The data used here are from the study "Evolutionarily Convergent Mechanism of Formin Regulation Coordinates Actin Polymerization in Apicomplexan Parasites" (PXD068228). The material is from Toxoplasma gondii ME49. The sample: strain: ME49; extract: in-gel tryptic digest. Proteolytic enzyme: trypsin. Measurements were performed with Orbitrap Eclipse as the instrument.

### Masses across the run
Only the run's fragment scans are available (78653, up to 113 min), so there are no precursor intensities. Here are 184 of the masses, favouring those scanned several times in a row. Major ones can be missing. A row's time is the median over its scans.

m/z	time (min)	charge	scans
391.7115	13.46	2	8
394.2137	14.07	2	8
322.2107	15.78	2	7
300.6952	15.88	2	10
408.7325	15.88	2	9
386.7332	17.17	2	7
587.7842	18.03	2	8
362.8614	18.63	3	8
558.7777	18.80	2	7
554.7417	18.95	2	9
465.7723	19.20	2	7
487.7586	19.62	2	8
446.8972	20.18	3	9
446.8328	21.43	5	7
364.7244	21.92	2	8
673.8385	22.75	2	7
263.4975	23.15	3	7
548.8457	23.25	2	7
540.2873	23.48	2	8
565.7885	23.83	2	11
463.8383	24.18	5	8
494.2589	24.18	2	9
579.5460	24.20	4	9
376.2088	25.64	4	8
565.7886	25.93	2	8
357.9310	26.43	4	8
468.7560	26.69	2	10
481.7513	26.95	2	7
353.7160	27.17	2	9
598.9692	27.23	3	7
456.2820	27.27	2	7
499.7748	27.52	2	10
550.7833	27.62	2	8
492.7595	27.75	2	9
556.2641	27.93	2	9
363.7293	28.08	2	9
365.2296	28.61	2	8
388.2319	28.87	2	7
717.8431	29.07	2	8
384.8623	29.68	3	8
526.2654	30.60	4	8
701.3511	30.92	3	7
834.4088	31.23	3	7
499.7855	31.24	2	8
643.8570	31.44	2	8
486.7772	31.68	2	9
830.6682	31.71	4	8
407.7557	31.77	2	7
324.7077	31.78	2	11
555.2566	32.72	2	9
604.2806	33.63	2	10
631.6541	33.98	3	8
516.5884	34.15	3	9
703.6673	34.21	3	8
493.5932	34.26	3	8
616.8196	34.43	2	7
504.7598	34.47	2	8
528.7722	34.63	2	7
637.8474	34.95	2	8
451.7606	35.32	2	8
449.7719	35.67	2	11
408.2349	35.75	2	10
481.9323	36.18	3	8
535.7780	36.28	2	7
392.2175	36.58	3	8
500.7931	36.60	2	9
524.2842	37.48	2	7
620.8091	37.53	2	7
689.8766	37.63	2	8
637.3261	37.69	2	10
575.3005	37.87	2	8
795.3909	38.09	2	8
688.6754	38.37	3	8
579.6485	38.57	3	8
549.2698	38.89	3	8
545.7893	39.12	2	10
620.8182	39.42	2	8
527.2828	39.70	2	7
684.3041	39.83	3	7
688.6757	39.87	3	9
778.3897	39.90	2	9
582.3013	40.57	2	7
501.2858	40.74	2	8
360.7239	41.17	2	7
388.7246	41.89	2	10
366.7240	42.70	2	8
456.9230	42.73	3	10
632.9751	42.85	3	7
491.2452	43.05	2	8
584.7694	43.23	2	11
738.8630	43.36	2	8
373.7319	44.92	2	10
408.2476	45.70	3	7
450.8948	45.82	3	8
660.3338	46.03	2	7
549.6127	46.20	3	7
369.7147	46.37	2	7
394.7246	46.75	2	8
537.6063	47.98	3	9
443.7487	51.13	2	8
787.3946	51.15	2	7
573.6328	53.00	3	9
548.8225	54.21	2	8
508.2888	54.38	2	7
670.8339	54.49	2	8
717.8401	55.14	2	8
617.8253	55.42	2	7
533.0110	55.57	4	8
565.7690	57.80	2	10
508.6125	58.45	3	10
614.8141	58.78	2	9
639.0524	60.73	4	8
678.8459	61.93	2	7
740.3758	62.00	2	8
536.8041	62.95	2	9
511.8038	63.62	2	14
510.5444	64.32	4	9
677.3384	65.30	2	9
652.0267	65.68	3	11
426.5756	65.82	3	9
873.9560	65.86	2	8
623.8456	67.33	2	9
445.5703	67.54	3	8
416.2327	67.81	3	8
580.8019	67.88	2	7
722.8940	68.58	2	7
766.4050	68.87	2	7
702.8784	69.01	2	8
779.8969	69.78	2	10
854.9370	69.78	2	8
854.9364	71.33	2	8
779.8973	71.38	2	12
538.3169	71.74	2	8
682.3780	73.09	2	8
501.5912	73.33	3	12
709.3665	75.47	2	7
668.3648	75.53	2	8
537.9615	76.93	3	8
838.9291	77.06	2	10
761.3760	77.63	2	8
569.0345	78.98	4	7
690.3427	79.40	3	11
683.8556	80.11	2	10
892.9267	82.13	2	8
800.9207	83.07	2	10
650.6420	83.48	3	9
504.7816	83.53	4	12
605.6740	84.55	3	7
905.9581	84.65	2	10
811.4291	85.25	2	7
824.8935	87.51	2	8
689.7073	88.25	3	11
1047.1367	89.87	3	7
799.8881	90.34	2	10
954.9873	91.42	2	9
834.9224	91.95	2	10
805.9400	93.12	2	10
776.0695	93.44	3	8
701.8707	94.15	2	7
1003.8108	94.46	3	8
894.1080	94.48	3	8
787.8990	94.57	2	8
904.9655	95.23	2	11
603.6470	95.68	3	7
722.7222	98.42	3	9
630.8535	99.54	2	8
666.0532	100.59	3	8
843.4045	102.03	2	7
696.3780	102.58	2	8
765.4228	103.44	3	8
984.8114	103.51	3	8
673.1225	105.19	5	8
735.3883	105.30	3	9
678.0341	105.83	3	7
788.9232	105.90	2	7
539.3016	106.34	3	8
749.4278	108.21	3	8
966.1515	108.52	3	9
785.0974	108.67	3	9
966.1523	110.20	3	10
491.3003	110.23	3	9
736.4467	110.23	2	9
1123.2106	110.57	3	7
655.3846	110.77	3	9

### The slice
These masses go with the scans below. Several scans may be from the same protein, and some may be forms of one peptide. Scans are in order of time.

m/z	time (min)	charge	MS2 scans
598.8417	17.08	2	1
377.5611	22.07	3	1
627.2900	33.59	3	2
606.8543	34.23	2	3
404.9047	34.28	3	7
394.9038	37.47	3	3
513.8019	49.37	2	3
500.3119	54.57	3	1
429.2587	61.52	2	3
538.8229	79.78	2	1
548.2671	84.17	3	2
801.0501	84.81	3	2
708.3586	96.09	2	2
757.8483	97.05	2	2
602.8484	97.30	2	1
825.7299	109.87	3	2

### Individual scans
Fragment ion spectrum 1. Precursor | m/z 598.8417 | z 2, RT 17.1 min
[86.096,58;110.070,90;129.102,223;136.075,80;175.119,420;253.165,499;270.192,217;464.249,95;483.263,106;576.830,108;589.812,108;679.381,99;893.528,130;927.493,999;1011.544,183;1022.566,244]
Possible peptides: {"LRPSAATPVER": "90%"}
From: Serine/threonine protein phosphatase, related protein (TGME49_234220, S8F046)
Fragment annotation:
* 175.119 = y(1)
* 927.493 = y(9)
* 464.249 = y(9)²⁺
* 270.192 = b(2)
* 893.528 = b(9)
* 1022.566 = b(10)
* 483.263 = y(4)-NH3
* 253.165 = b(2)-NH3
* 679.381 = b(7)-H2O
* 86.096 = imm. L/I

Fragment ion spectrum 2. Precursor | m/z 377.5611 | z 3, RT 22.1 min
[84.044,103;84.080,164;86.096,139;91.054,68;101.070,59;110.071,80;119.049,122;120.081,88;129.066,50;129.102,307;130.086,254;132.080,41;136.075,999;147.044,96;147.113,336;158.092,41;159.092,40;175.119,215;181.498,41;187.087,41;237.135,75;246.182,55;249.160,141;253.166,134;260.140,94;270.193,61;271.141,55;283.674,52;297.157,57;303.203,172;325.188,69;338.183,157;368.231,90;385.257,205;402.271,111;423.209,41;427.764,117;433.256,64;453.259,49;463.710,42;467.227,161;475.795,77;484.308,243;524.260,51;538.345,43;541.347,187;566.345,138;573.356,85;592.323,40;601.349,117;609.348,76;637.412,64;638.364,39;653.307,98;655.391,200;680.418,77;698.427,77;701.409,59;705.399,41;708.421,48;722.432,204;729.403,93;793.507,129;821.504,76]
Possible peptides: {"YLRPAQVGVK": "99%"}
From: Cell-cycle-associated protein kinase CLK, putative (TGME49_224480, S8F0F6)
Fragment annotation:
* 147.113 = y(1)
* 246.182 = y(2)
* 303.203 = y(3)
* 402.271 = y(4)
* 698.427 = y(7)
* 427.764 = y(8)²⁺
* 484.308 = y(9)²⁺
* 433.256 = b(3)
* 601.349 = b(5)
* 729.403 = b(6)
* 129.102 = y(1)-H2O
* 130.086 = y(1)-NH3
* 475.795 = y(9)-NH3²⁺
* 249.160 = a(2)
* 701.409 = a(6)
* 297.157 = int. PAQ
* 453.259 = int. RPAQ
* 84.044 = imm. Q-NH3
* 84.080 = imm. K-NH3
* 86.096 = imm. L/I
* 101.070 = imm. Q
* 136.075 = imm. Y
Another precursor seems to contribute: VNGVPLR (2+), giving y(1) 175.119, b(3) 271.141, y(3) 385.257, y(5) 541.347, y(6) 655.391

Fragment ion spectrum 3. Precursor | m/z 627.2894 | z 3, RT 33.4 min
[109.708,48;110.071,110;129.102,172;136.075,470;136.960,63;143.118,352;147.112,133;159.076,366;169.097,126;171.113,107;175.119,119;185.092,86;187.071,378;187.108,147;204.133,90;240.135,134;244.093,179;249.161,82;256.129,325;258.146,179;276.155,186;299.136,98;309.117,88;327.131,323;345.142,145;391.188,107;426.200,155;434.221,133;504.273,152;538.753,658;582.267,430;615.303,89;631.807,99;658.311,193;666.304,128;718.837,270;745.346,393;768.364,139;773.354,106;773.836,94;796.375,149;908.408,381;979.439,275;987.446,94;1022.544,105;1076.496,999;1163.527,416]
Possible peptides: {"DAGTVSSVSPAYSSHC[Carbamidomethyl]VR": "99%"}
From: Cell-cycle-associated protein kinase CLK, putative (TGME49_224480, S8F0F6)
Fragment annotation:
* 175.119 = y(1)
* 434.221 = y(3)
* 658.311 = y(5)
* 745.346 = y(6)
* 908.408 = y(7)
* 979.439 = y(8)
* 1076.496 = y(9)
* 538.753 = y(9)²⁺
* 1163.527 = y(10)
* 582.267 = y(10)²⁺
* 631.807 = y(11)²⁺
* 718.837 = y(13)²⁺
* 768.364 = y(14)²⁺
* 187.071 = b(2)
* 244.093 = b(3)
* 345.142 = b(4)
* 666.304 = y(12)-H2O²⁺
* 327.131 = b(4)-H2O
* 426.200 = b(5)-H2O
* 159.076 = a(2)
* 169.097 = int. PA
* 185.092 = int. SP
* 187.108 = int. VS
* 240.135 = int. GTV-H2O
* 256.129 = int. SPA
* 258.146 = int. GTV
* 110.071 = imm. H
* 136.075 = imm. Y

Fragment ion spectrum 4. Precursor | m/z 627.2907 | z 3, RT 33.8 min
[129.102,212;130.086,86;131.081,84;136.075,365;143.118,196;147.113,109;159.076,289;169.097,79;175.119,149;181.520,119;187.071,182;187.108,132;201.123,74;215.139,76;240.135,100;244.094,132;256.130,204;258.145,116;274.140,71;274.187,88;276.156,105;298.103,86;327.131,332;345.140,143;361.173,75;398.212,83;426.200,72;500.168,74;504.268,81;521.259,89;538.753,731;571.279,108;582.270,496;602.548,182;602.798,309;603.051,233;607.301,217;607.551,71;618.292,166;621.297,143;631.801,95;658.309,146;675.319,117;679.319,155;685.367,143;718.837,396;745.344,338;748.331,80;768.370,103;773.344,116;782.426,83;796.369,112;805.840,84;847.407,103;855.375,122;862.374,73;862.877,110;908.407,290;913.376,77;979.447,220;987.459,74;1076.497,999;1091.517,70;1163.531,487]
Same precursor as scan 3 and at about the same time. The peaks in common include that scan's y(8), y(9), y(9)²⁺, y(10), y(10)²⁺, y(11)²⁺, y(13)²⁺ and y(14)²⁺.
Possible peptides: {"DAGTVSSVSPAYSSHC[Carbamidomethyl]VR": "99%"}
From: Cell-cycle-associated protein kinase CLK, putative (TGME49_224480, S8F0F6)
Fragment annotation:
* 175.119 = y(1)
* 274.187 = y(2)
* 571.279 = y(4)
* 658.309 = y(5)
* 745.344 = y(6)
* 908.407 = y(7)
* 979.447 = y(8)
* 1076.497 = y(9)
* 538.753 = y(9)²⁺
* 1163.531 = y(10)
* 582.270 = y(10)²⁺
* 631.801 = y(11)²⁺
* 675.319 = y(12)²⁺
* 718.837 = y(13)²⁺
* 768.370 = y(14)²⁺
* 847.407 = y(16)²⁺
* 187.071 = b(2)
* 244.094 = b(3)
* 345.140 = b(4)
* 327.131 = b(4)-H2O
* 426.200 = b(5)-H2O
* 159.076 = a(2)
* 621.297 = precursor-H2O³⁺
* 169.097 = int. PA
* 187.108 = int. VS
* 201.123 = int. TV
* 240.135 = int. GTV-H2O
* 256.130 = int. SPA
* 258.145 = int. GTV
* 274.140 = int. VSS
* 361.173 = int. SSVS
* 136.075 = imm. Y

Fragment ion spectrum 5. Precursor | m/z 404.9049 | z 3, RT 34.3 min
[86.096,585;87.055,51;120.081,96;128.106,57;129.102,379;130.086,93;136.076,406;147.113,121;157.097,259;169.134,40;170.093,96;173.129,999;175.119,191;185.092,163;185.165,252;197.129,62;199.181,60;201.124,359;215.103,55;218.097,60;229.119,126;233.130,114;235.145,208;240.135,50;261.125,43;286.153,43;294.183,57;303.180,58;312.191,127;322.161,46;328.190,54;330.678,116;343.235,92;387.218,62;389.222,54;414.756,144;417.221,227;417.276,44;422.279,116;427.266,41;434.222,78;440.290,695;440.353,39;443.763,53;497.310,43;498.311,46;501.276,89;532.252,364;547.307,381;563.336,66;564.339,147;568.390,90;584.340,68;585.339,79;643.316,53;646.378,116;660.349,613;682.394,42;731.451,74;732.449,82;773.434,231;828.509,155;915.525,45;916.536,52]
Possible peptides: {"SLPSPYKPPVK": "99%"}
From: AGC kinase (TGME49_226030, A0A125YVN4)
Fragment annotation:
* 147.113 = y(1)
* 343.235 = y(3)
* 440.290 = y(4)
* 568.390 = y(5)
* 731.451 = y(6)
* 828.509 = y(7)
* 414.756 = y(7)²⁺
* 915.525 = y(8)
* 563.336 = y(10)²⁺
* 201.124 = b(2)
* 773.434 = b(7)
* 387.218 = b(7)²⁺
* 129.102 = y(1)-H2O
* 130.086 = y(1)-NH3
* 422.279 = y(4)-H2O
* 173.129 = a(2)
* 157.097 = int. PS-CO
* 169.134 = int. PV-CO
* 185.092 = int. PS
* 197.129 = int. PV
* 233.130 = int. PY-CO
* 261.125 = int. PY
* 294.183 = int. PPV
* 389.222 = int. PYK
* 682.394 = int. PYKPPV
* 86.096 = imm. L/I
* 136.076 = imm. Y
* 916.536 = y(8) isotope
Another precursor seems to contribute: LVDLIKDNQR (3+), giving y(1) 175.119, y(2) 303.180, b(3) 328.190, y(3) 417.221, y(4) 532.252, y(5) 660.349

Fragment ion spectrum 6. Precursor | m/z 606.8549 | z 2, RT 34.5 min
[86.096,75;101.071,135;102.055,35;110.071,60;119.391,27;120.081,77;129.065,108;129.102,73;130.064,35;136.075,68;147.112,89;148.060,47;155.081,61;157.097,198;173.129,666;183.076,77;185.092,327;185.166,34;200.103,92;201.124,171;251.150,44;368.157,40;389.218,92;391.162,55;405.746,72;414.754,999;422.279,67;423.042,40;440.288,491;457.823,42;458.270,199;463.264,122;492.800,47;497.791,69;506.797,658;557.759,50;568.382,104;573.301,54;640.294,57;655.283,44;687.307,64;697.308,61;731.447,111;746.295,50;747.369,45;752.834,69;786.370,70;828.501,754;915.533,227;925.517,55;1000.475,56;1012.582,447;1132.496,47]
The same neutral mass as scan 5, at another charge and at about the same time. The peaks in common include that scan's b(2), y(1), y(4), y(5), y(6), y(7), y(7)²⁺ and y(8).
Possible peptides: {"SLPSPYKPPVK": "99%"}
From: AGC kinase (TGME49_226030, A0A125YVN4)
Fragment annotation:
* 147.112 = y(1)
* 440.288 = y(4)
* 568.382 = y(5)
* 731.447 = y(6)
* 828.501 = y(7)
* 414.754 = y(7)²⁺
* 915.533 = y(8)
* 458.270 = y(8)²⁺
* 1012.582 = y(9)
* 506.797 = y(9)²⁺
* 201.124 = b(2)
* 129.102 = y(1)-H2O
* 422.279 = y(4)-H2O
* 497.791 = y(9)-H2O²⁺
* 173.129 = a(2)
* 157.097 = int. PS-CO
* 185.092 = int. PS
* 389.218 = int. PYK
* 573.301 = int. PSPYK
* 86.096 = imm. L/I
* 136.075 = imm. Y

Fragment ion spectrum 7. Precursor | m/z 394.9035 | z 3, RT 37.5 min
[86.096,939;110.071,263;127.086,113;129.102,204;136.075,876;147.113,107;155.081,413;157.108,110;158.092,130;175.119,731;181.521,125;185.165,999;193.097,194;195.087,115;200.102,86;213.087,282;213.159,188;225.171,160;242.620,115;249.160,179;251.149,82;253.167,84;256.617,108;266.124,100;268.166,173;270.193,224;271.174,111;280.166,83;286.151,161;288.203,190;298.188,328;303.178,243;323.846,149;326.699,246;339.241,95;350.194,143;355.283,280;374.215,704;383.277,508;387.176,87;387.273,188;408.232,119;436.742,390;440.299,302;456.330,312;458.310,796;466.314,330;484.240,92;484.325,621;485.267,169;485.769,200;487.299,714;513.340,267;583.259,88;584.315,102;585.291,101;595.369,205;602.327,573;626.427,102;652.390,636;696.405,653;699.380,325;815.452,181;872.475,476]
Possible peptides: {"RLLTPDLAQR": "99%"}
From: AGC kinase (TGME49_226030, A0A125YVN4)
Fragment annotation:
* 175.119 = y(1)
* 303.178 = y(2)
* 374.215 = y(3)
* 487.299 = y(4)
* 602.327 = y(5)
* 699.380 = y(6)
* 350.194 = y(6)²⁺
* 270.193 = b(2)
* 383.277 = b(3)
* 484.325 = b(4)
* 696.405 = b(6)
* 157.108 = y(1)-H2O
* 158.092 = y(1)-NH3
* 286.151 = y(2)-NH3
* 584.315 = y(5)-H2O
* 253.167 = b(2)-NH3
* 127.086 = b(2)-NH3²⁺
* 466.314 = b(4)-H2O
* 355.283 = a(3)
* 456.330 = a(4)
* 200.102 = int. AQ
* 213.087 = int. PD
* 86.096 = imm. L/I

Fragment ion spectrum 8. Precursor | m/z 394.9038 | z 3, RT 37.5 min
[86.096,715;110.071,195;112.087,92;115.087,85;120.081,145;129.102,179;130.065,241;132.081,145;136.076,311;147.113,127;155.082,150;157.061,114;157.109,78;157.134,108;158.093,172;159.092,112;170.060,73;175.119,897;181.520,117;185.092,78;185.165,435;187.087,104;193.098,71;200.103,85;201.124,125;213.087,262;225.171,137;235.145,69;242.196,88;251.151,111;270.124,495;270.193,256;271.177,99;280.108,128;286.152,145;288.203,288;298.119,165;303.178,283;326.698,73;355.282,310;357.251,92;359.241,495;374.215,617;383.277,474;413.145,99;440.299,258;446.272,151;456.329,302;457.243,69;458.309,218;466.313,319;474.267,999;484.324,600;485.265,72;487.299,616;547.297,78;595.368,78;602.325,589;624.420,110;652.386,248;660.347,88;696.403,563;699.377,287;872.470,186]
Same precursor as scan 7 and at about the same time. Shared peaks include that scan's b(4), b(6), y(1), y(2), y(3), y(4), y(5) and y(6).
Possible peptides: {"RLLTPDLAQR": "99%"}
From: AGC kinase (TGME49_226030, A0A125YVN4)
Fragment annotation:
* 175.119 = y(1)
* 303.178 = y(2)
* 374.215 = y(3)
* 487.299 = y(4)
* 602.325 = y(5)
* 699.377 = y(6)
* 270.193 = b(2)
* 383.277 = b(3)
* 484.324 = b(4)
* 696.403 = b(6)
* 157.109 = y(1)-H2O
* 158.093 = y(1)-NH3
* 286.152 = y(2)-NH3
* 466.313 = b(4)-H2O
* 242.196 = a(2)
* 355.282 = a(3)
* 456.329 = a(4)
* 185.092 = int. PD-CO
* 200.103 = int. AQ
* 213.087 = int. PD
* 86.096 = imm. L/I
* 112.087 = imm. R-NH3

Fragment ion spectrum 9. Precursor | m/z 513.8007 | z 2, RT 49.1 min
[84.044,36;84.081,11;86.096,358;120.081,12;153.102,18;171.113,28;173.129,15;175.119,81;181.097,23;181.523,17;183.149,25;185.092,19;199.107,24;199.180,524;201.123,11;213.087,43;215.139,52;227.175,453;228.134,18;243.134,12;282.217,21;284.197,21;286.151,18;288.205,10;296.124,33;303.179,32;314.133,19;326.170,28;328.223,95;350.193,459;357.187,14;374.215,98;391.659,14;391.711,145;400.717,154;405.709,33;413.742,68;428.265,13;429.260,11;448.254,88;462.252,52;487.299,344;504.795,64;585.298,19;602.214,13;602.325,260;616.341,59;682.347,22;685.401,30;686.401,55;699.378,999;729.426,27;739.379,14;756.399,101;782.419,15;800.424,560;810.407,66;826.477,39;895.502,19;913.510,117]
Relative to scan 7, this peptide measures about 156.10 Da lighter. Recurring here: scan 7's y(1), y(2), y(3), y(4), y(5), y(6) and y(6)²⁺. Shifted by that mass: scan 7's b(3) to 227.175 (b(2) here), b(4) to 328.223 (b(3) here).
Possible peptides: {"LLTPDLAQR": "99%"}
From: AGC kinase (TGME49_226030, A0A125YVN4)
Fragment annotation:
* 175.119 = y(1)
* 303.179 = y(2)
* 374.215 = y(3)
* 487.299 = y(4)
* 602.325 = y(5)
* 699.378 = y(6)
* 350.193 = y(6)²⁺
* 800.424 = y(7)
* 400.717 = y(7)²⁺
* 913.510 = y(8)
* 227.175 = b(2)
* 328.223 = b(3)
* 286.151 = y(2)-NH3
* 357.187 = y(3)-NH3
* 585.298 = y(5)-NH3
* 682.347 = y(6)-NH3
* 782.419 = y(7)-H2O
* 391.711 = y(7)-H2O²⁺
* 895.502 = y(8)-H2O
* 448.254 = y(8)-H2O²⁺
* 199.180 = a(2)
* 504.795 = precursor-H2O²⁺
* 171.113 = int. TP-CO
* 181.097 = int. TP-H2O
* 185.092 = int. PD-CO
* 199.107 = int. TP
* 213.087 = int. PD
* 215.139 = int. LT
* 296.124 = int. TPD-H2O
* 314.133 = int. TPD
* 326.170 = int. PDL
* 84.044 = imm. Q-NH3
* 86.096 = imm. L/I

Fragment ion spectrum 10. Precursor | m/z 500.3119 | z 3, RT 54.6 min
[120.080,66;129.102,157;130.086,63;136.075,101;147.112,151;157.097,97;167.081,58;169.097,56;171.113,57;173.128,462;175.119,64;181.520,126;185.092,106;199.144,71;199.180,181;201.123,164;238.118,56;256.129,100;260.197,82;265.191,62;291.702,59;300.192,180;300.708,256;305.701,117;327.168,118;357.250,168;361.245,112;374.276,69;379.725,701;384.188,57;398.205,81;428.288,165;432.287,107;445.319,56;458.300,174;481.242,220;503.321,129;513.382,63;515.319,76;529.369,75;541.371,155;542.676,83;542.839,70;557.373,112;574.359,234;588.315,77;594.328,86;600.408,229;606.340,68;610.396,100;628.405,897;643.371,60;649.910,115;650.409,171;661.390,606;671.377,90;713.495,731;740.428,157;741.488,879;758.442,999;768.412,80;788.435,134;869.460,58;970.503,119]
Possible peptides: unassigned

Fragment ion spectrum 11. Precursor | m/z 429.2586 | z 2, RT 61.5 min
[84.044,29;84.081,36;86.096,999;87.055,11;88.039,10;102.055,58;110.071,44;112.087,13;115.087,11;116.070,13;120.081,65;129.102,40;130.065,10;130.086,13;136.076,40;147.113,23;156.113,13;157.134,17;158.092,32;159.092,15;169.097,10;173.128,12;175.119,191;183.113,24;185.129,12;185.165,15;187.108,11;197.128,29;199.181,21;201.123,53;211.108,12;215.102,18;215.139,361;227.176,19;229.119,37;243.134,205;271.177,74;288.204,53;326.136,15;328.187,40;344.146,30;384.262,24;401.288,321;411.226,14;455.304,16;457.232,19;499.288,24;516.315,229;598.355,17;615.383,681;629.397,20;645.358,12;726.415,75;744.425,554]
Possible peptides: {"IEVDILR": "99%"}
From: Cell-cycle-associated protein kinase CLK, putative (TGME49_224480, S8F0F6)
Fragment annotation:
* 175.119 = y(1)
* 288.204 = y(2)
* 401.288 = y(3)
* 516.315 = y(4)
* 615.383 = y(5)
* 744.425 = y(6)
* 243.134 = b(2)
* 457.232 = b(4)
* 158.092 = y(1)-NH3
* 271.177 = y(2)-NH3
* 384.262 = y(3)-NH3
* 499.288 = y(4)-NH3
* 598.355 = y(5)-NH3
* 726.415 = y(6)-H2O
* 215.139 = a(2)
* 187.108 = int. VD-CO
* 199.181 = int. IL-CO
* 201.123 = int. EV-CO
* 211.108 = int. EV-H2O
* 215.102 = int. VD
* 227.176 = int. IL
* 229.119 = int. EV
* 326.136 = int. EVD-H2O
* 328.187 = int. VDI
* 344.146 = int. EVD
* 84.044 = imm. E-H2O
* 86.096 = imm. L/I
* 88.039 = imm. D
* 102.055 = imm. E
* 112.087 = imm. R-NH3

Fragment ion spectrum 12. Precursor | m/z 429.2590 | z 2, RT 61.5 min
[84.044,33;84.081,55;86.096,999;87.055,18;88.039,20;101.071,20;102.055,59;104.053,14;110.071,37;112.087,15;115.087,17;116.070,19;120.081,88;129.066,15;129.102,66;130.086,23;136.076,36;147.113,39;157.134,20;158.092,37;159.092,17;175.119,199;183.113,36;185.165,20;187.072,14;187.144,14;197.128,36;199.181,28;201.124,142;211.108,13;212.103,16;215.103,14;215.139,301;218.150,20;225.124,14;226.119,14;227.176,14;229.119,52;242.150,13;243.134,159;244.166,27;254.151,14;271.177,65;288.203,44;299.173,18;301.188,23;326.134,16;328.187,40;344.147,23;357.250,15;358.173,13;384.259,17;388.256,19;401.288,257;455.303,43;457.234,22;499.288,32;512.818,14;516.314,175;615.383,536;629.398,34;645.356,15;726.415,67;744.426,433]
Same precursor as scan 11 and at about the same time. The peaks in common include scan 11's b(2), b(4), y(1), y(2), y(3), y(4), y(5) and y(6).
Possible peptides: {"IEVDILR": "99%"}
From: Cell-cycle-associated protein kinase CLK, putative (TGME49_224480, S8F0F6)
Fragment annotation:
* 175.119 = y(1)
* 288.203 = y(2)
* 401.288 = y(3)
* 516.314 = y(4)
* 615.383 = y(5)
* 744.426 = y(6)
* 243.134 = b(2)
* 457.234 = b(4)
* 158.092 = y(1)-NH3
* 271.177 = y(2)-NH3
* 384.259 = y(3)-NH3
* 499.288 = y(4)-NH3
* 726.415 = y(6)-H2O
* 225.124 = b(2)-H2O
* 215.139 = a(2)
* 199.181 = int. IL-CO
* 201.124 = int. EV-CO
* 211.108 = int. EV-H2O
* 215.103 = int. VD
* 227.176 = int. IL
* 229.119 = int. EV
* 326.134 = int. EVD-H2O
* 328.187 = int. VDI
* 344.147 = int. EVD
* 84.044 = imm. E-H2O
* 86.096 = imm. L/I
* 88.039 = imm. D
* 102.055 = imm. E
* 112.087 = imm. R-NH3

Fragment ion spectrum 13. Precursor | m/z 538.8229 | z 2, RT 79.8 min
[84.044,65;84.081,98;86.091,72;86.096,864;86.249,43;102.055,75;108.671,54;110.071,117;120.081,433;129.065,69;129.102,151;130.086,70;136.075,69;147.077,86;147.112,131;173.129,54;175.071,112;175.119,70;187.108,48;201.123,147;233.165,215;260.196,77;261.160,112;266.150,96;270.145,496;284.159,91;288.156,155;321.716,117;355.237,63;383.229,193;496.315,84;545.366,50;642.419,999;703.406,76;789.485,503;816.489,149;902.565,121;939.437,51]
Possible peptides: {"SSLFPSVVLK": "99%"}
From: Cell-cycle-associated protein kinase CLK, putative (TGME49_224480, S8F0F6)
Fragment annotation:
* 147.112 = y(1)
* 260.196 = y(2)
* 545.366 = y(5)
* 642.419 = y(6)
* 321.716 = y(6)²⁺
* 789.485 = y(7)
* 902.565 = y(8)
* 175.071 = b(2)
* 288.156 = b(3)
* 129.102 = y(1)-H2O
* 130.086 = y(1)-NH3
* 270.145 = b(3)-H2O
* 147.077 = a(2)
* 173.129 = int. SL-CO
* 187.108 = int. SV
* 201.123 = int. SL
* 233.165 = int. LF-CO
* 261.160 = int. LF
* 266.150 = int. PSV-H2O
* 284.159 = int. PSV
* 383.229 = int. PSVV
* 496.315 = int. PSVVL
* 84.081 = imm. K-NH3
* 86.096 = imm. L/I
* 120.081 = imm. F

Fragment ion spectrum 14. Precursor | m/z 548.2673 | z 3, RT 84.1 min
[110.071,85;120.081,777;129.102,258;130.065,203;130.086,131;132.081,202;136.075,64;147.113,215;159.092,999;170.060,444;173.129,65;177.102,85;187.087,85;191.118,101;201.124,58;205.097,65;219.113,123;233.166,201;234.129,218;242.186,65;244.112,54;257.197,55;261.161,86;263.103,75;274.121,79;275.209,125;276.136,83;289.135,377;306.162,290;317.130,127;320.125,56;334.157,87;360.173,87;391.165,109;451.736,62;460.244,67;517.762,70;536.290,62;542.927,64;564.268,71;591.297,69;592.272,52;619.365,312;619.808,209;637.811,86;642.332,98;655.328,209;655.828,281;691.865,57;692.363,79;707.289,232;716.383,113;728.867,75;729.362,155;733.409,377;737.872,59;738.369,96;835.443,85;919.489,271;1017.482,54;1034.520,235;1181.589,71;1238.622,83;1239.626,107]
Possible peptides: {"WFAGFDWNAC[Carbamidomethyl]LKK": "99%"}
From: AGC kinase (TGME49_226030, A0A125YVN4)
Fragment annotation:
* 147.113 = y(1)
* 275.209 = y(2)
* 619.365 = y(5)
* 733.409 = y(6)
* 919.489 = y(7)
* 460.244 = y(7)²⁺
* 1034.520 = y(8)
* 517.762 = y(8)²⁺
* 1181.589 = y(9)
* 591.297 = y(9)²⁺
* 1238.622 = y(10)
* 619.808 = y(10)²⁺
* 655.328 = y(11)²⁺
* 728.867 = y(12)²⁺
* 334.157 = b(2)
* 129.102 = y(1)-H2O
* 130.086 = y(1)-NH3
* 257.197 = y(2)-H2O
* 716.383 = y(6)-NH3
* 451.736 = y(7)-NH3²⁺
* 1017.482 = y(8)-NH3
* 306.162 = a(2)
* 177.102 = int. GF-CO
* 191.118 = int. FA-CO
* 205.097 = int. GF
* 219.113 = int. FA
* 242.186 = int. LK
* 263.103 = int. FD
* 276.136 = int. FAG
* 320.125 = int. GFD
* 391.165 = int. AGFD
* 120.081 = imm. F
* 159.092 = imm. W
* 655.828 = y(11)²⁺ isotope
* 1239.626 = y(10) isotope

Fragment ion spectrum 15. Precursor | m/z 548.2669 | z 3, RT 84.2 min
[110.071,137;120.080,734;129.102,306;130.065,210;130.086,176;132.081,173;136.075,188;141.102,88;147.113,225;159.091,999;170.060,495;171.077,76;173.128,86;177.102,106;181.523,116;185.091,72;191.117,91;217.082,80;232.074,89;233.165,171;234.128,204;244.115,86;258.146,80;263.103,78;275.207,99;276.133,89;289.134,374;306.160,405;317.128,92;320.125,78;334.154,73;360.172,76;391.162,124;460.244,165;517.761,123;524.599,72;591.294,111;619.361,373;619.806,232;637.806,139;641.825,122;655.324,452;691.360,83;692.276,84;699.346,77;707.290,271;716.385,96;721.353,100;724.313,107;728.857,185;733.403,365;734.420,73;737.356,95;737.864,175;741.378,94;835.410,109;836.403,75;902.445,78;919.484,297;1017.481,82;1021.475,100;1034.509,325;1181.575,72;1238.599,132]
The same precursor as scan 14 and at about the same time. Shared peaks include that scan's y(8), y(8)²⁺, y(9), y(9)²⁺, y(10), y(10)²⁺, y(11)²⁺ and y(12)²⁺.
Possible peptides: {"WFAGFDWNAC[Carbamidomethyl]LKK": "99%"}
From: AGC kinase (TGME49_226030, A0A125YVN4)
Fragment annotation:
* 147.113 = y(1)
* 275.207 = y(2)
* 619.361 = y(5)
* 733.403 = y(6)
* 919.484 = y(7)
* 460.244 = y(7)²⁺
* 1034.509 = y(8)
* 517.761 = y(8)²⁺
* 1181.575 = y(9)
* 591.294 = y(9)²⁺
* 1238.599 = y(10)
* 619.806 = y(10)²⁺
* 655.324 = y(11)²⁺
* 728.857 = y(12)²⁺
* 334.154 = b(2)
* 724.313 = b(6)
* 129.102 = y(1)-H2O
* 130.086 = y(1)-NH3
* 716.385 = y(6)-NH3
* 902.445 = y(7)-NH3
* 1017.481 = y(8)-NH3
* 306.160 = a(2)
* 232.074 = int. AC[Carbamidomethyl]
* 263.103 = int. FD
* 276.133 = int. FAG
* 320.125 = int. GFD
* 391.162 = int. AGFD
* 120.080 = imm. F
* 159.091 = imm. W

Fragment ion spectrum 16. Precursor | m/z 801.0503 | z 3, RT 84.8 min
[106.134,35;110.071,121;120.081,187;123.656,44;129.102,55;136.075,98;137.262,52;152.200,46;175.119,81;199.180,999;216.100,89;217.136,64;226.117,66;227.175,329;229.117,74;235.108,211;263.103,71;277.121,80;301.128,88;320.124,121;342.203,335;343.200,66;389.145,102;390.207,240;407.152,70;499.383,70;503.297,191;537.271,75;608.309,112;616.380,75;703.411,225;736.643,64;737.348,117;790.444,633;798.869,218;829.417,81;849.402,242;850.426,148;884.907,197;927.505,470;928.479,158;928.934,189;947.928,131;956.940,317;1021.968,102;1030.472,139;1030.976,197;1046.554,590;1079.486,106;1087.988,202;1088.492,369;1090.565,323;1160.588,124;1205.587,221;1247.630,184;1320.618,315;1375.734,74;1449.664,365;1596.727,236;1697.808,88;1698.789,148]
Possible peptides: {"IIDFGSATFEDDYHSSLINTR": "99%"}
From: Cell-cycle-associated protein kinase CLK, putative (TGME49_224480, S8F0F6)
Fragment annotation:
* 175.119 = y(1)
* 390.207 = y(3)
* 503.297 = y(4)
* 616.380 = y(5)
* 703.411 = y(6)
* 790.444 = y(7)
* 927.505 = y(8)
* 1090.565 = y(9)
* 1205.587 = y(10)
* 1320.618 = y(11)
* 1449.664 = y(12)
* 1596.727 = y(13)
* 798.869 = y(13)²⁺
* 849.402 = y(14)²⁺
* 884.907 = y(15)²⁺
* 956.940 = y(17)²⁺
* 1030.472 = y(18)²⁺
* 1087.988 = y(19)²⁺
* 227.175 = b(2)
* 342.203 = b(3)
* 343.200 = y(6)-H2O²⁺
* 537.271 = y(9)-NH3²⁺
* 947.928 = y(17)-H2O²⁺
* 1021.968 = y(18)-NH3²⁺
* 1079.486 = y(19)-NH3²⁺
* 199.180 = a(2)
* 216.100 = int. NT
* 229.117 = int. ID
* 235.108 = int. DF-CO
* 263.103 = int. DF
* 277.121 = int. FE
* 301.128 = int. YH
* 320.124 = int. DFG
* 110.071 = imm. H
* 120.081 = imm. F
* 136.075 = imm. Y
* 1030.976 = y(18)²⁺ isotope
* 1088.492 = y(19)²⁺ isotope

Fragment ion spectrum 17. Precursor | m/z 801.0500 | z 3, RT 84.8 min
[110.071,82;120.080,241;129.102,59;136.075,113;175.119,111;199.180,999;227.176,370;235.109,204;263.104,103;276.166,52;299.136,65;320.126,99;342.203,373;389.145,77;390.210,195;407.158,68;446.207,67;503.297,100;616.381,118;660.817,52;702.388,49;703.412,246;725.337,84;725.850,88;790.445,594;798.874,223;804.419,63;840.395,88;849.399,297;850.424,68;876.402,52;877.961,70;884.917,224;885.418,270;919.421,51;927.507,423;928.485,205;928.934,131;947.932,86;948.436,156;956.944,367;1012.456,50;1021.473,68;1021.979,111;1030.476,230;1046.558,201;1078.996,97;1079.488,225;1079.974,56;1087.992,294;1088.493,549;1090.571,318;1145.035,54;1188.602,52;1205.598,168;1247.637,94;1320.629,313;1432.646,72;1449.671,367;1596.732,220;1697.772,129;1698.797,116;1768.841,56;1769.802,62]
Same precursor as scan 16 and at about the same time. Recurring here: scan 16's y(12), y(13), y(13)²⁺, y(14)²⁺, y(15)²⁺, y(17)²⁺, y(18)²⁺ and y(19)²⁺.
Possible peptides: {"IIDFGSATFEDDYHSSLINTR": "99%"}
From: Cell-cycle-associated protein kinase CLK, putative (TGME49_224480, S8F0F6)
Fragment annotation:
* 175.119 = y(1)
* 276.166 = y(2)
* 390.210 = y(3)
* 503.297 = y(4)
* 616.381 = y(5)
* 703.412 = y(6)
* 790.445 = y(7)
* 927.507 = y(8)
* 1090.571 = y(9)
* 1205.598 = y(10)
* 1320.629 = y(11)
* 660.817 = y(11)²⁺
* 1449.671 = y(12)
* 725.337 = y(12)²⁺
* 1596.732 = y(13)
* 798.874 = y(13)²⁺
* 1697.772 = y(14)
* 849.399 = y(14)²⁺
* 1768.841 = y(15)
* 884.917 = y(15)²⁺
* 956.944 = y(17)²⁺
* 1030.476 = y(18)²⁺
* 1087.992 = y(19)²⁺
* 227.176 = b(2)
* 342.203 = b(3)
* 1432.646 = y(12)-NH3
* 840.395 = y(14)-H2O²⁺
* 876.402 = y(15)-NH3²⁺
* 919.421 = y(16)-H2O²⁺
* 947.932 = y(17)-H2O²⁺
* 948.436 = y(17)-NH3²⁺
* 1021.473 = y(18)-H2O²⁺
* 1078.996 = y(19)-H2O²⁺
* 1079.488 = y(19)-NH3²⁺
* 199.180 = a(2)
* 235.109 = int. DF-CO
* 263.104 = int. DF
* 320.126 = int. DFG
* 407.158 = int. DFGS
* 110.071 = imm. H
* 120.080 = imm. F
* 136.075 = imm. Y
* 885.418 = y(15)²⁺ isotope
* 1021.979 = y(18)-H2O²⁺ isotope
* 1088.493 = y(19)²⁺ isotope

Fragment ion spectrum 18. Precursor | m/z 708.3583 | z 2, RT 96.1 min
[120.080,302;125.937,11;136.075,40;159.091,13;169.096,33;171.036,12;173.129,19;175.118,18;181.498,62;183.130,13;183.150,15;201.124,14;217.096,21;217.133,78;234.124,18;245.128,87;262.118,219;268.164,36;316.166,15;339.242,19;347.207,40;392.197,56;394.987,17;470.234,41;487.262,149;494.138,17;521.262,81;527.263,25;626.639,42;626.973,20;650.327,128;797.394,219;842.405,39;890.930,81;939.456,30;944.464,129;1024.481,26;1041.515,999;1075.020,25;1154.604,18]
Possible peptides: {"GGFLPFFYPSQR": "99%"}
From: Cell-cycle-associated protein kinase CLK, putative (TGME49_224480, S8F0F6)
Fragment annotation:
* 175.118 = y(1)
* 487.262 = y(4)
* 650.327 = y(5)
* 797.394 = y(6)
* 944.464 = y(7)
* 1041.515 = y(8)
* 521.262 = y(8)²⁺
* 1154.604 = y(9)
* 262.118 = b(3)
* 470.234 = y(4)-NH3
* 1024.481 = y(8)-NH3
* 234.124 = a(3)
* 217.133 = int. PF-CO
* 245.128 = int. PF
* 392.197 = int. PFF
* 120.080 = imm. F
* 136.075 = imm. Y

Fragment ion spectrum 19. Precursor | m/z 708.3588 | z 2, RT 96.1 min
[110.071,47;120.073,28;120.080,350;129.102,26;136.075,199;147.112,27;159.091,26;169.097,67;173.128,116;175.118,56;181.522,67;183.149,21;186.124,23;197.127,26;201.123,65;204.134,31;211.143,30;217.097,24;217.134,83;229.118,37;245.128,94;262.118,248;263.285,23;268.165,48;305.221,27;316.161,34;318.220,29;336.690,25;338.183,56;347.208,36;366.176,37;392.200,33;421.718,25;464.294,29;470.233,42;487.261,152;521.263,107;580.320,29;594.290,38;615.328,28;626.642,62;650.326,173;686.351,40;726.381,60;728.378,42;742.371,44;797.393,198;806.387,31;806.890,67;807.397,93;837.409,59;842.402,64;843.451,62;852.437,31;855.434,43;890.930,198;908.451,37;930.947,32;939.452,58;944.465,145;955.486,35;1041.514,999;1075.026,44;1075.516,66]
Same precursor as scan 18 and at about the same time. Recurring here: scan 18's b(3), y(1), y(4), y(5), y(6), y(7), y(8) and y(8)²⁺.
Possible peptides: {"GGFLPFFYPSQR": "99%"}
From: Cell-cycle-associated protein kinase CLK, putative (TGME49_224480, S8F0F6)
Fragment annotation:
* 175.118 = y(1)
* 487.261 = y(4)
* 650.326 = y(5)
* 797.393 = y(6)
* 944.465 = y(7)
* 1041.514 = y(8)
* 521.263 = y(8)²⁺
* 262.118 = b(3)
* 470.233 = y(4)-NH3
* 183.149 = int. LP-CO
* 211.143 = int. LP
* 217.134 = int. PF-CO
* 245.128 = int. PF
* 120.080 = imm. F
* 136.075 = imm. Y

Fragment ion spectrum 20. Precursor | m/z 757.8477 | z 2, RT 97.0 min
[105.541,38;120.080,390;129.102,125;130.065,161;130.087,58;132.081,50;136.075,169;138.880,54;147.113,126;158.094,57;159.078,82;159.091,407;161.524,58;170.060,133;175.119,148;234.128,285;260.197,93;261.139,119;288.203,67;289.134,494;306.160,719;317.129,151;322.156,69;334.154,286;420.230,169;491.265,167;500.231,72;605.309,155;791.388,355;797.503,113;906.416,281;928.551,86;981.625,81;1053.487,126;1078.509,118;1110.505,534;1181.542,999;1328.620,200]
Compared with scan 15, this peptide measures about 128.10 Da lighter. Recurring here: that scan's b(2) and y(1). Shifted by that mass: scan 15's y(5) to 491.265 (y(4) here), y(6) to 605.309 (y(5) here), y(7) to 791.388 (y(6) here), y(8) to 906.416 (y(7) here), y(9) to 1053.487 (y(8) here).
Possible peptides: {"WFAGFDWNAC[Carbamidomethyl]LK": "99%"}
From: AGC kinase (TGME49_226030, A0A125YVN4)
Fragment annotation:
* 147.113 = y(1)
* 260.197 = y(2)
* 420.230 = y(3)
* 491.265 = y(4)
* 605.309 = y(5)
* 791.388 = y(6)
* 906.416 = y(7)
* 1053.487 = y(8)
* 1110.505 = y(9)
* 1181.542 = y(10)
* 1328.620 = y(11)
* 334.154 = b(2)
* 129.102 = y(1)-H2O
* 130.087 = y(1)-NH3
* 306.160 = a(2)
* 120.080 = imm. F
* 159.091 = imm. W

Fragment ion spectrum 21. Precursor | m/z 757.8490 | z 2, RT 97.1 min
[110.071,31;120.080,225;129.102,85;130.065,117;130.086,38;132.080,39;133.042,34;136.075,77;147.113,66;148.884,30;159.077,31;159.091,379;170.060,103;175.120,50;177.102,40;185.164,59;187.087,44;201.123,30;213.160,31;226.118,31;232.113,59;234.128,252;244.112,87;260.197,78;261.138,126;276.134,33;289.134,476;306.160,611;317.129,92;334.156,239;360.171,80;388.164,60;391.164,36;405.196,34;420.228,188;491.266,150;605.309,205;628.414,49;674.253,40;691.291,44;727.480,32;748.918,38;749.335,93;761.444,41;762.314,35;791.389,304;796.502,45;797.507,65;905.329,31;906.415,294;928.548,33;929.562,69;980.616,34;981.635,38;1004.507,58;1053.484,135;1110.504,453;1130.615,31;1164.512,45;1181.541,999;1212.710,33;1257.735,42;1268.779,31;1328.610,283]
The same precursor as scan 20 and at about the same time. The peaks in common include that scan's y(4), y(5), y(6), y(7), y(8), y(9), y(10) and y(11).
Possible peptides: {"WFAGFDWNAC[Carbamidomethyl]LK": "99%"}
From: AGC kinase (TGME49_226030, A0A125YVN4)
Fragment annotation:
* 147.113 = y(1)
* 260.197 = y(2)
* 420.228 = y(3)
* 491.266 = y(4)
* 605.309 = y(5)
* 791.389 = y(6)
* 906.415 = y(7)
* 1053.484 = y(8)
* 1110.504 = y(9)
* 1181.541 = y(10)
* 1328.610 = y(11)
* 334.156 = b(2)
* 405.196 = b(3)
* 129.102 = y(1)-H2O
* 130.086 = y(1)-NH3
* 1164.512 = y(10)-NH3
* 306.160 = a(2)
* 749.335 = precursor-NH3²⁺
* 276.134 = int. FAG
* 391.164 = int. AGFD
* 120.080 = imm. F
* 133.042 = imm. C(cam)
* 159.091 = imm. W

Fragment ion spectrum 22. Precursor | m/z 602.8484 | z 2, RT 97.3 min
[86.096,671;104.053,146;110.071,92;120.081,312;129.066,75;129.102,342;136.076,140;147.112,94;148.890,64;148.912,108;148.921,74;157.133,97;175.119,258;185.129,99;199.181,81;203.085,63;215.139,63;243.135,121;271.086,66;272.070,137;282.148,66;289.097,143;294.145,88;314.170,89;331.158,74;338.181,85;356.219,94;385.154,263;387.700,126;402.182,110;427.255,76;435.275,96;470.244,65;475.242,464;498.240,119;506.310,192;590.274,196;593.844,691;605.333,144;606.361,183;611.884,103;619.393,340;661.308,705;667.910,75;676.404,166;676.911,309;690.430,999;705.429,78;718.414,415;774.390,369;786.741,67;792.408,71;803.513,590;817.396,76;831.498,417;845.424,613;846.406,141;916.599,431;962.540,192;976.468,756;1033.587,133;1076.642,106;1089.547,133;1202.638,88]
Possible peptides: {"QC[Carbamidomethyl]LIALAFLR": "99%"}
From: Cell-cycle-associated protein kinase CLK, putative (TGME49_224480, S8F0F6)
Fragment annotation:
* 175.119 = y(1)
* 435.275 = y(3)
* 506.310 = y(4)
* 619.393 = y(5)
* 690.430 = y(6)
* 803.513 = y(7)
* 916.599 = y(8)
* 1076.642 = y(9)
* 289.097 = b(2)
* 402.182 = b(3)
* 271.086 = b(2)-H2O
* 272.070 = b(2)-NH3
* 385.154 = b(3)-NH3
* 498.240 = b(4)-NH3
* 593.844 = precursor-H2O²⁺
* 86.096 = imm. L/I
* 120.081 = imm. F

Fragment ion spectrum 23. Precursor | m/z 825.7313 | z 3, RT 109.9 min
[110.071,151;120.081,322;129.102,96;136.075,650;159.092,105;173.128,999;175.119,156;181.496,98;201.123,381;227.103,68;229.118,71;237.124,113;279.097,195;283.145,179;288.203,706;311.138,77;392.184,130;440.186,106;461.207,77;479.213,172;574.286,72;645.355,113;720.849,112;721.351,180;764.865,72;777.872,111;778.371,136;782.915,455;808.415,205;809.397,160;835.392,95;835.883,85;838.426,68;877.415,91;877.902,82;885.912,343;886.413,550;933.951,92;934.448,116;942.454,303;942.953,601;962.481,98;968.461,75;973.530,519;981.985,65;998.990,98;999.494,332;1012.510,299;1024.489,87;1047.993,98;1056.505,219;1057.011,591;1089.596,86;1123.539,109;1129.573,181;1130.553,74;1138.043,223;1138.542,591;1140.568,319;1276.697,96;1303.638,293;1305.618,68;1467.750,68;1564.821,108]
Possible peptides: {"SLYDLLTDNHYQGFYLEDIR": "99%"}
From: Cell-cycle-associated protein kinase CLK, putative (TGME49_224480, S8F0F6)
Fragment annotation:
* 175.119 = y(1)
* 288.203 = y(2)
* 645.355 = y(5)
* 808.415 = y(6)
* 1012.510 = y(8)
* 1140.568 = y(9)
* 1303.638 = y(10)
* 720.849 = y(11)²⁺
* 777.872 = y(12)²⁺
* 835.392 = y(13)²⁺
* 885.912 = y(14)²⁺
* 942.454 = y(15)²⁺
* 998.990 = y(16)²⁺
* 1056.505 = y(17)²⁺
* 1138.043 = y(18)²⁺
* 201.123 = b(2)
* 479.213 = b(4)
* 1123.539 = y(9)-NH3
* 1047.993 = y(17)-NH3²⁺
* 461.207 = b(4)-H2O
* 574.286 = b(5)-H2O
* 173.128 = a(2)
* 229.118 = int. DL
* 279.097 = int. YD
* 283.145 = int. FY-CO
* 311.138 = int. FY
* 392.184 = int. LYD
* 110.071 = imm. H
* 120.081 = imm. F
* 136.075 = imm. Y
* 721.351 = y(11)²⁺ isotope
* 778.371 = y(12)²⁺ isotope
* 886.413 = y(14)²⁺ isotope
* 942.953 = y(15)²⁺ isotope
* 1138.542 = y(18)²⁺ isotope

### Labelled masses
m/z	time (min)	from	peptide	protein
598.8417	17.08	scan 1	LRPSAATPVER	Serine/threonine protein phosphatase, related protein (S8F046)
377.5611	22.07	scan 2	YLRPAQVGVK	Cell-cycle-associated protein kinase CLK, putative (S8F0F6)
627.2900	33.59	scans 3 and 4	DAGTVSSVSPAYSSHC[Carbamidomethyl]VR	Cell-cycle-associated protein kinase CLK, putative (S8F0F6)
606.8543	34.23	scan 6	SLPSPYKPPVK	AGC kinase (A0A125YVN4)
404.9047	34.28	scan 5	SLPSPYKPPVK	AGC kinase (A0A125YVN4)
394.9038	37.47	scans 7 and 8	RLLTPDLAQR	AGC kinase (A0A125YVN4)
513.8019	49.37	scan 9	LLTPDLAQR	AGC kinase (A0A125YVN4)
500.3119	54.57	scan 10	unassigned	-
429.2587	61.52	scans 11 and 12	IEVDILR	Cell-cycle-associated protein kinase CLK, putative (S8F0F6)
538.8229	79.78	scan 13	SSLFPSVVLK	Cell-cycle-associated protein kinase CLK, putative (S8F0F6)
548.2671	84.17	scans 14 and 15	WFAGFDWNAC[Carbamidomethyl]LKK	AGC kinase (A0A125YVN4)
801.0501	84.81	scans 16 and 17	IIDFGSATFEDDYHSSLINTR	Cell-cycle-associated protein kinase CLK, putative (S8F0F6)
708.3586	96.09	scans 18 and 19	GGFLPFFYPSQR	Cell-cycle-associated protein kinase CLK, putative (S8F0F6)
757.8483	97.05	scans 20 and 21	WFAGFDWNAC[Carbamidomethyl]LK	AGC kinase (A0A125YVN4)
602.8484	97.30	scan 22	QC[Carbamidomethyl]LIALAFLR	Cell-cycle-associated protein kinase CLK, putative (S8F0F6)
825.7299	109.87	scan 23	SLYDLLTDNHYQGFYLEDIR	Cell-cycle-associated protein kinase CLK, putative (S8F0F6)

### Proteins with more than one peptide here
- Scans 2, 3, 4, 11, 12, 13, 16, 17, 18, 19, 22 and 23: 8 peptides of Cell-cycle-associated protein kinase CLK, putative (TGME49_224480, S8F0F6). These scans cover residues 1220-1241, 1368-1374, 1380-1397, 1419-1438, 1443-1452 and 1490-1520 of its 1699 residues.
- Scans 5, 6, 7, 8, 9, 14, 15, 20 and 21: 5 peptides of AGC kinase (TGME49_226030, A0A125YVN4). These scans cover residues 264-273 and 289-312 of its 343 residues.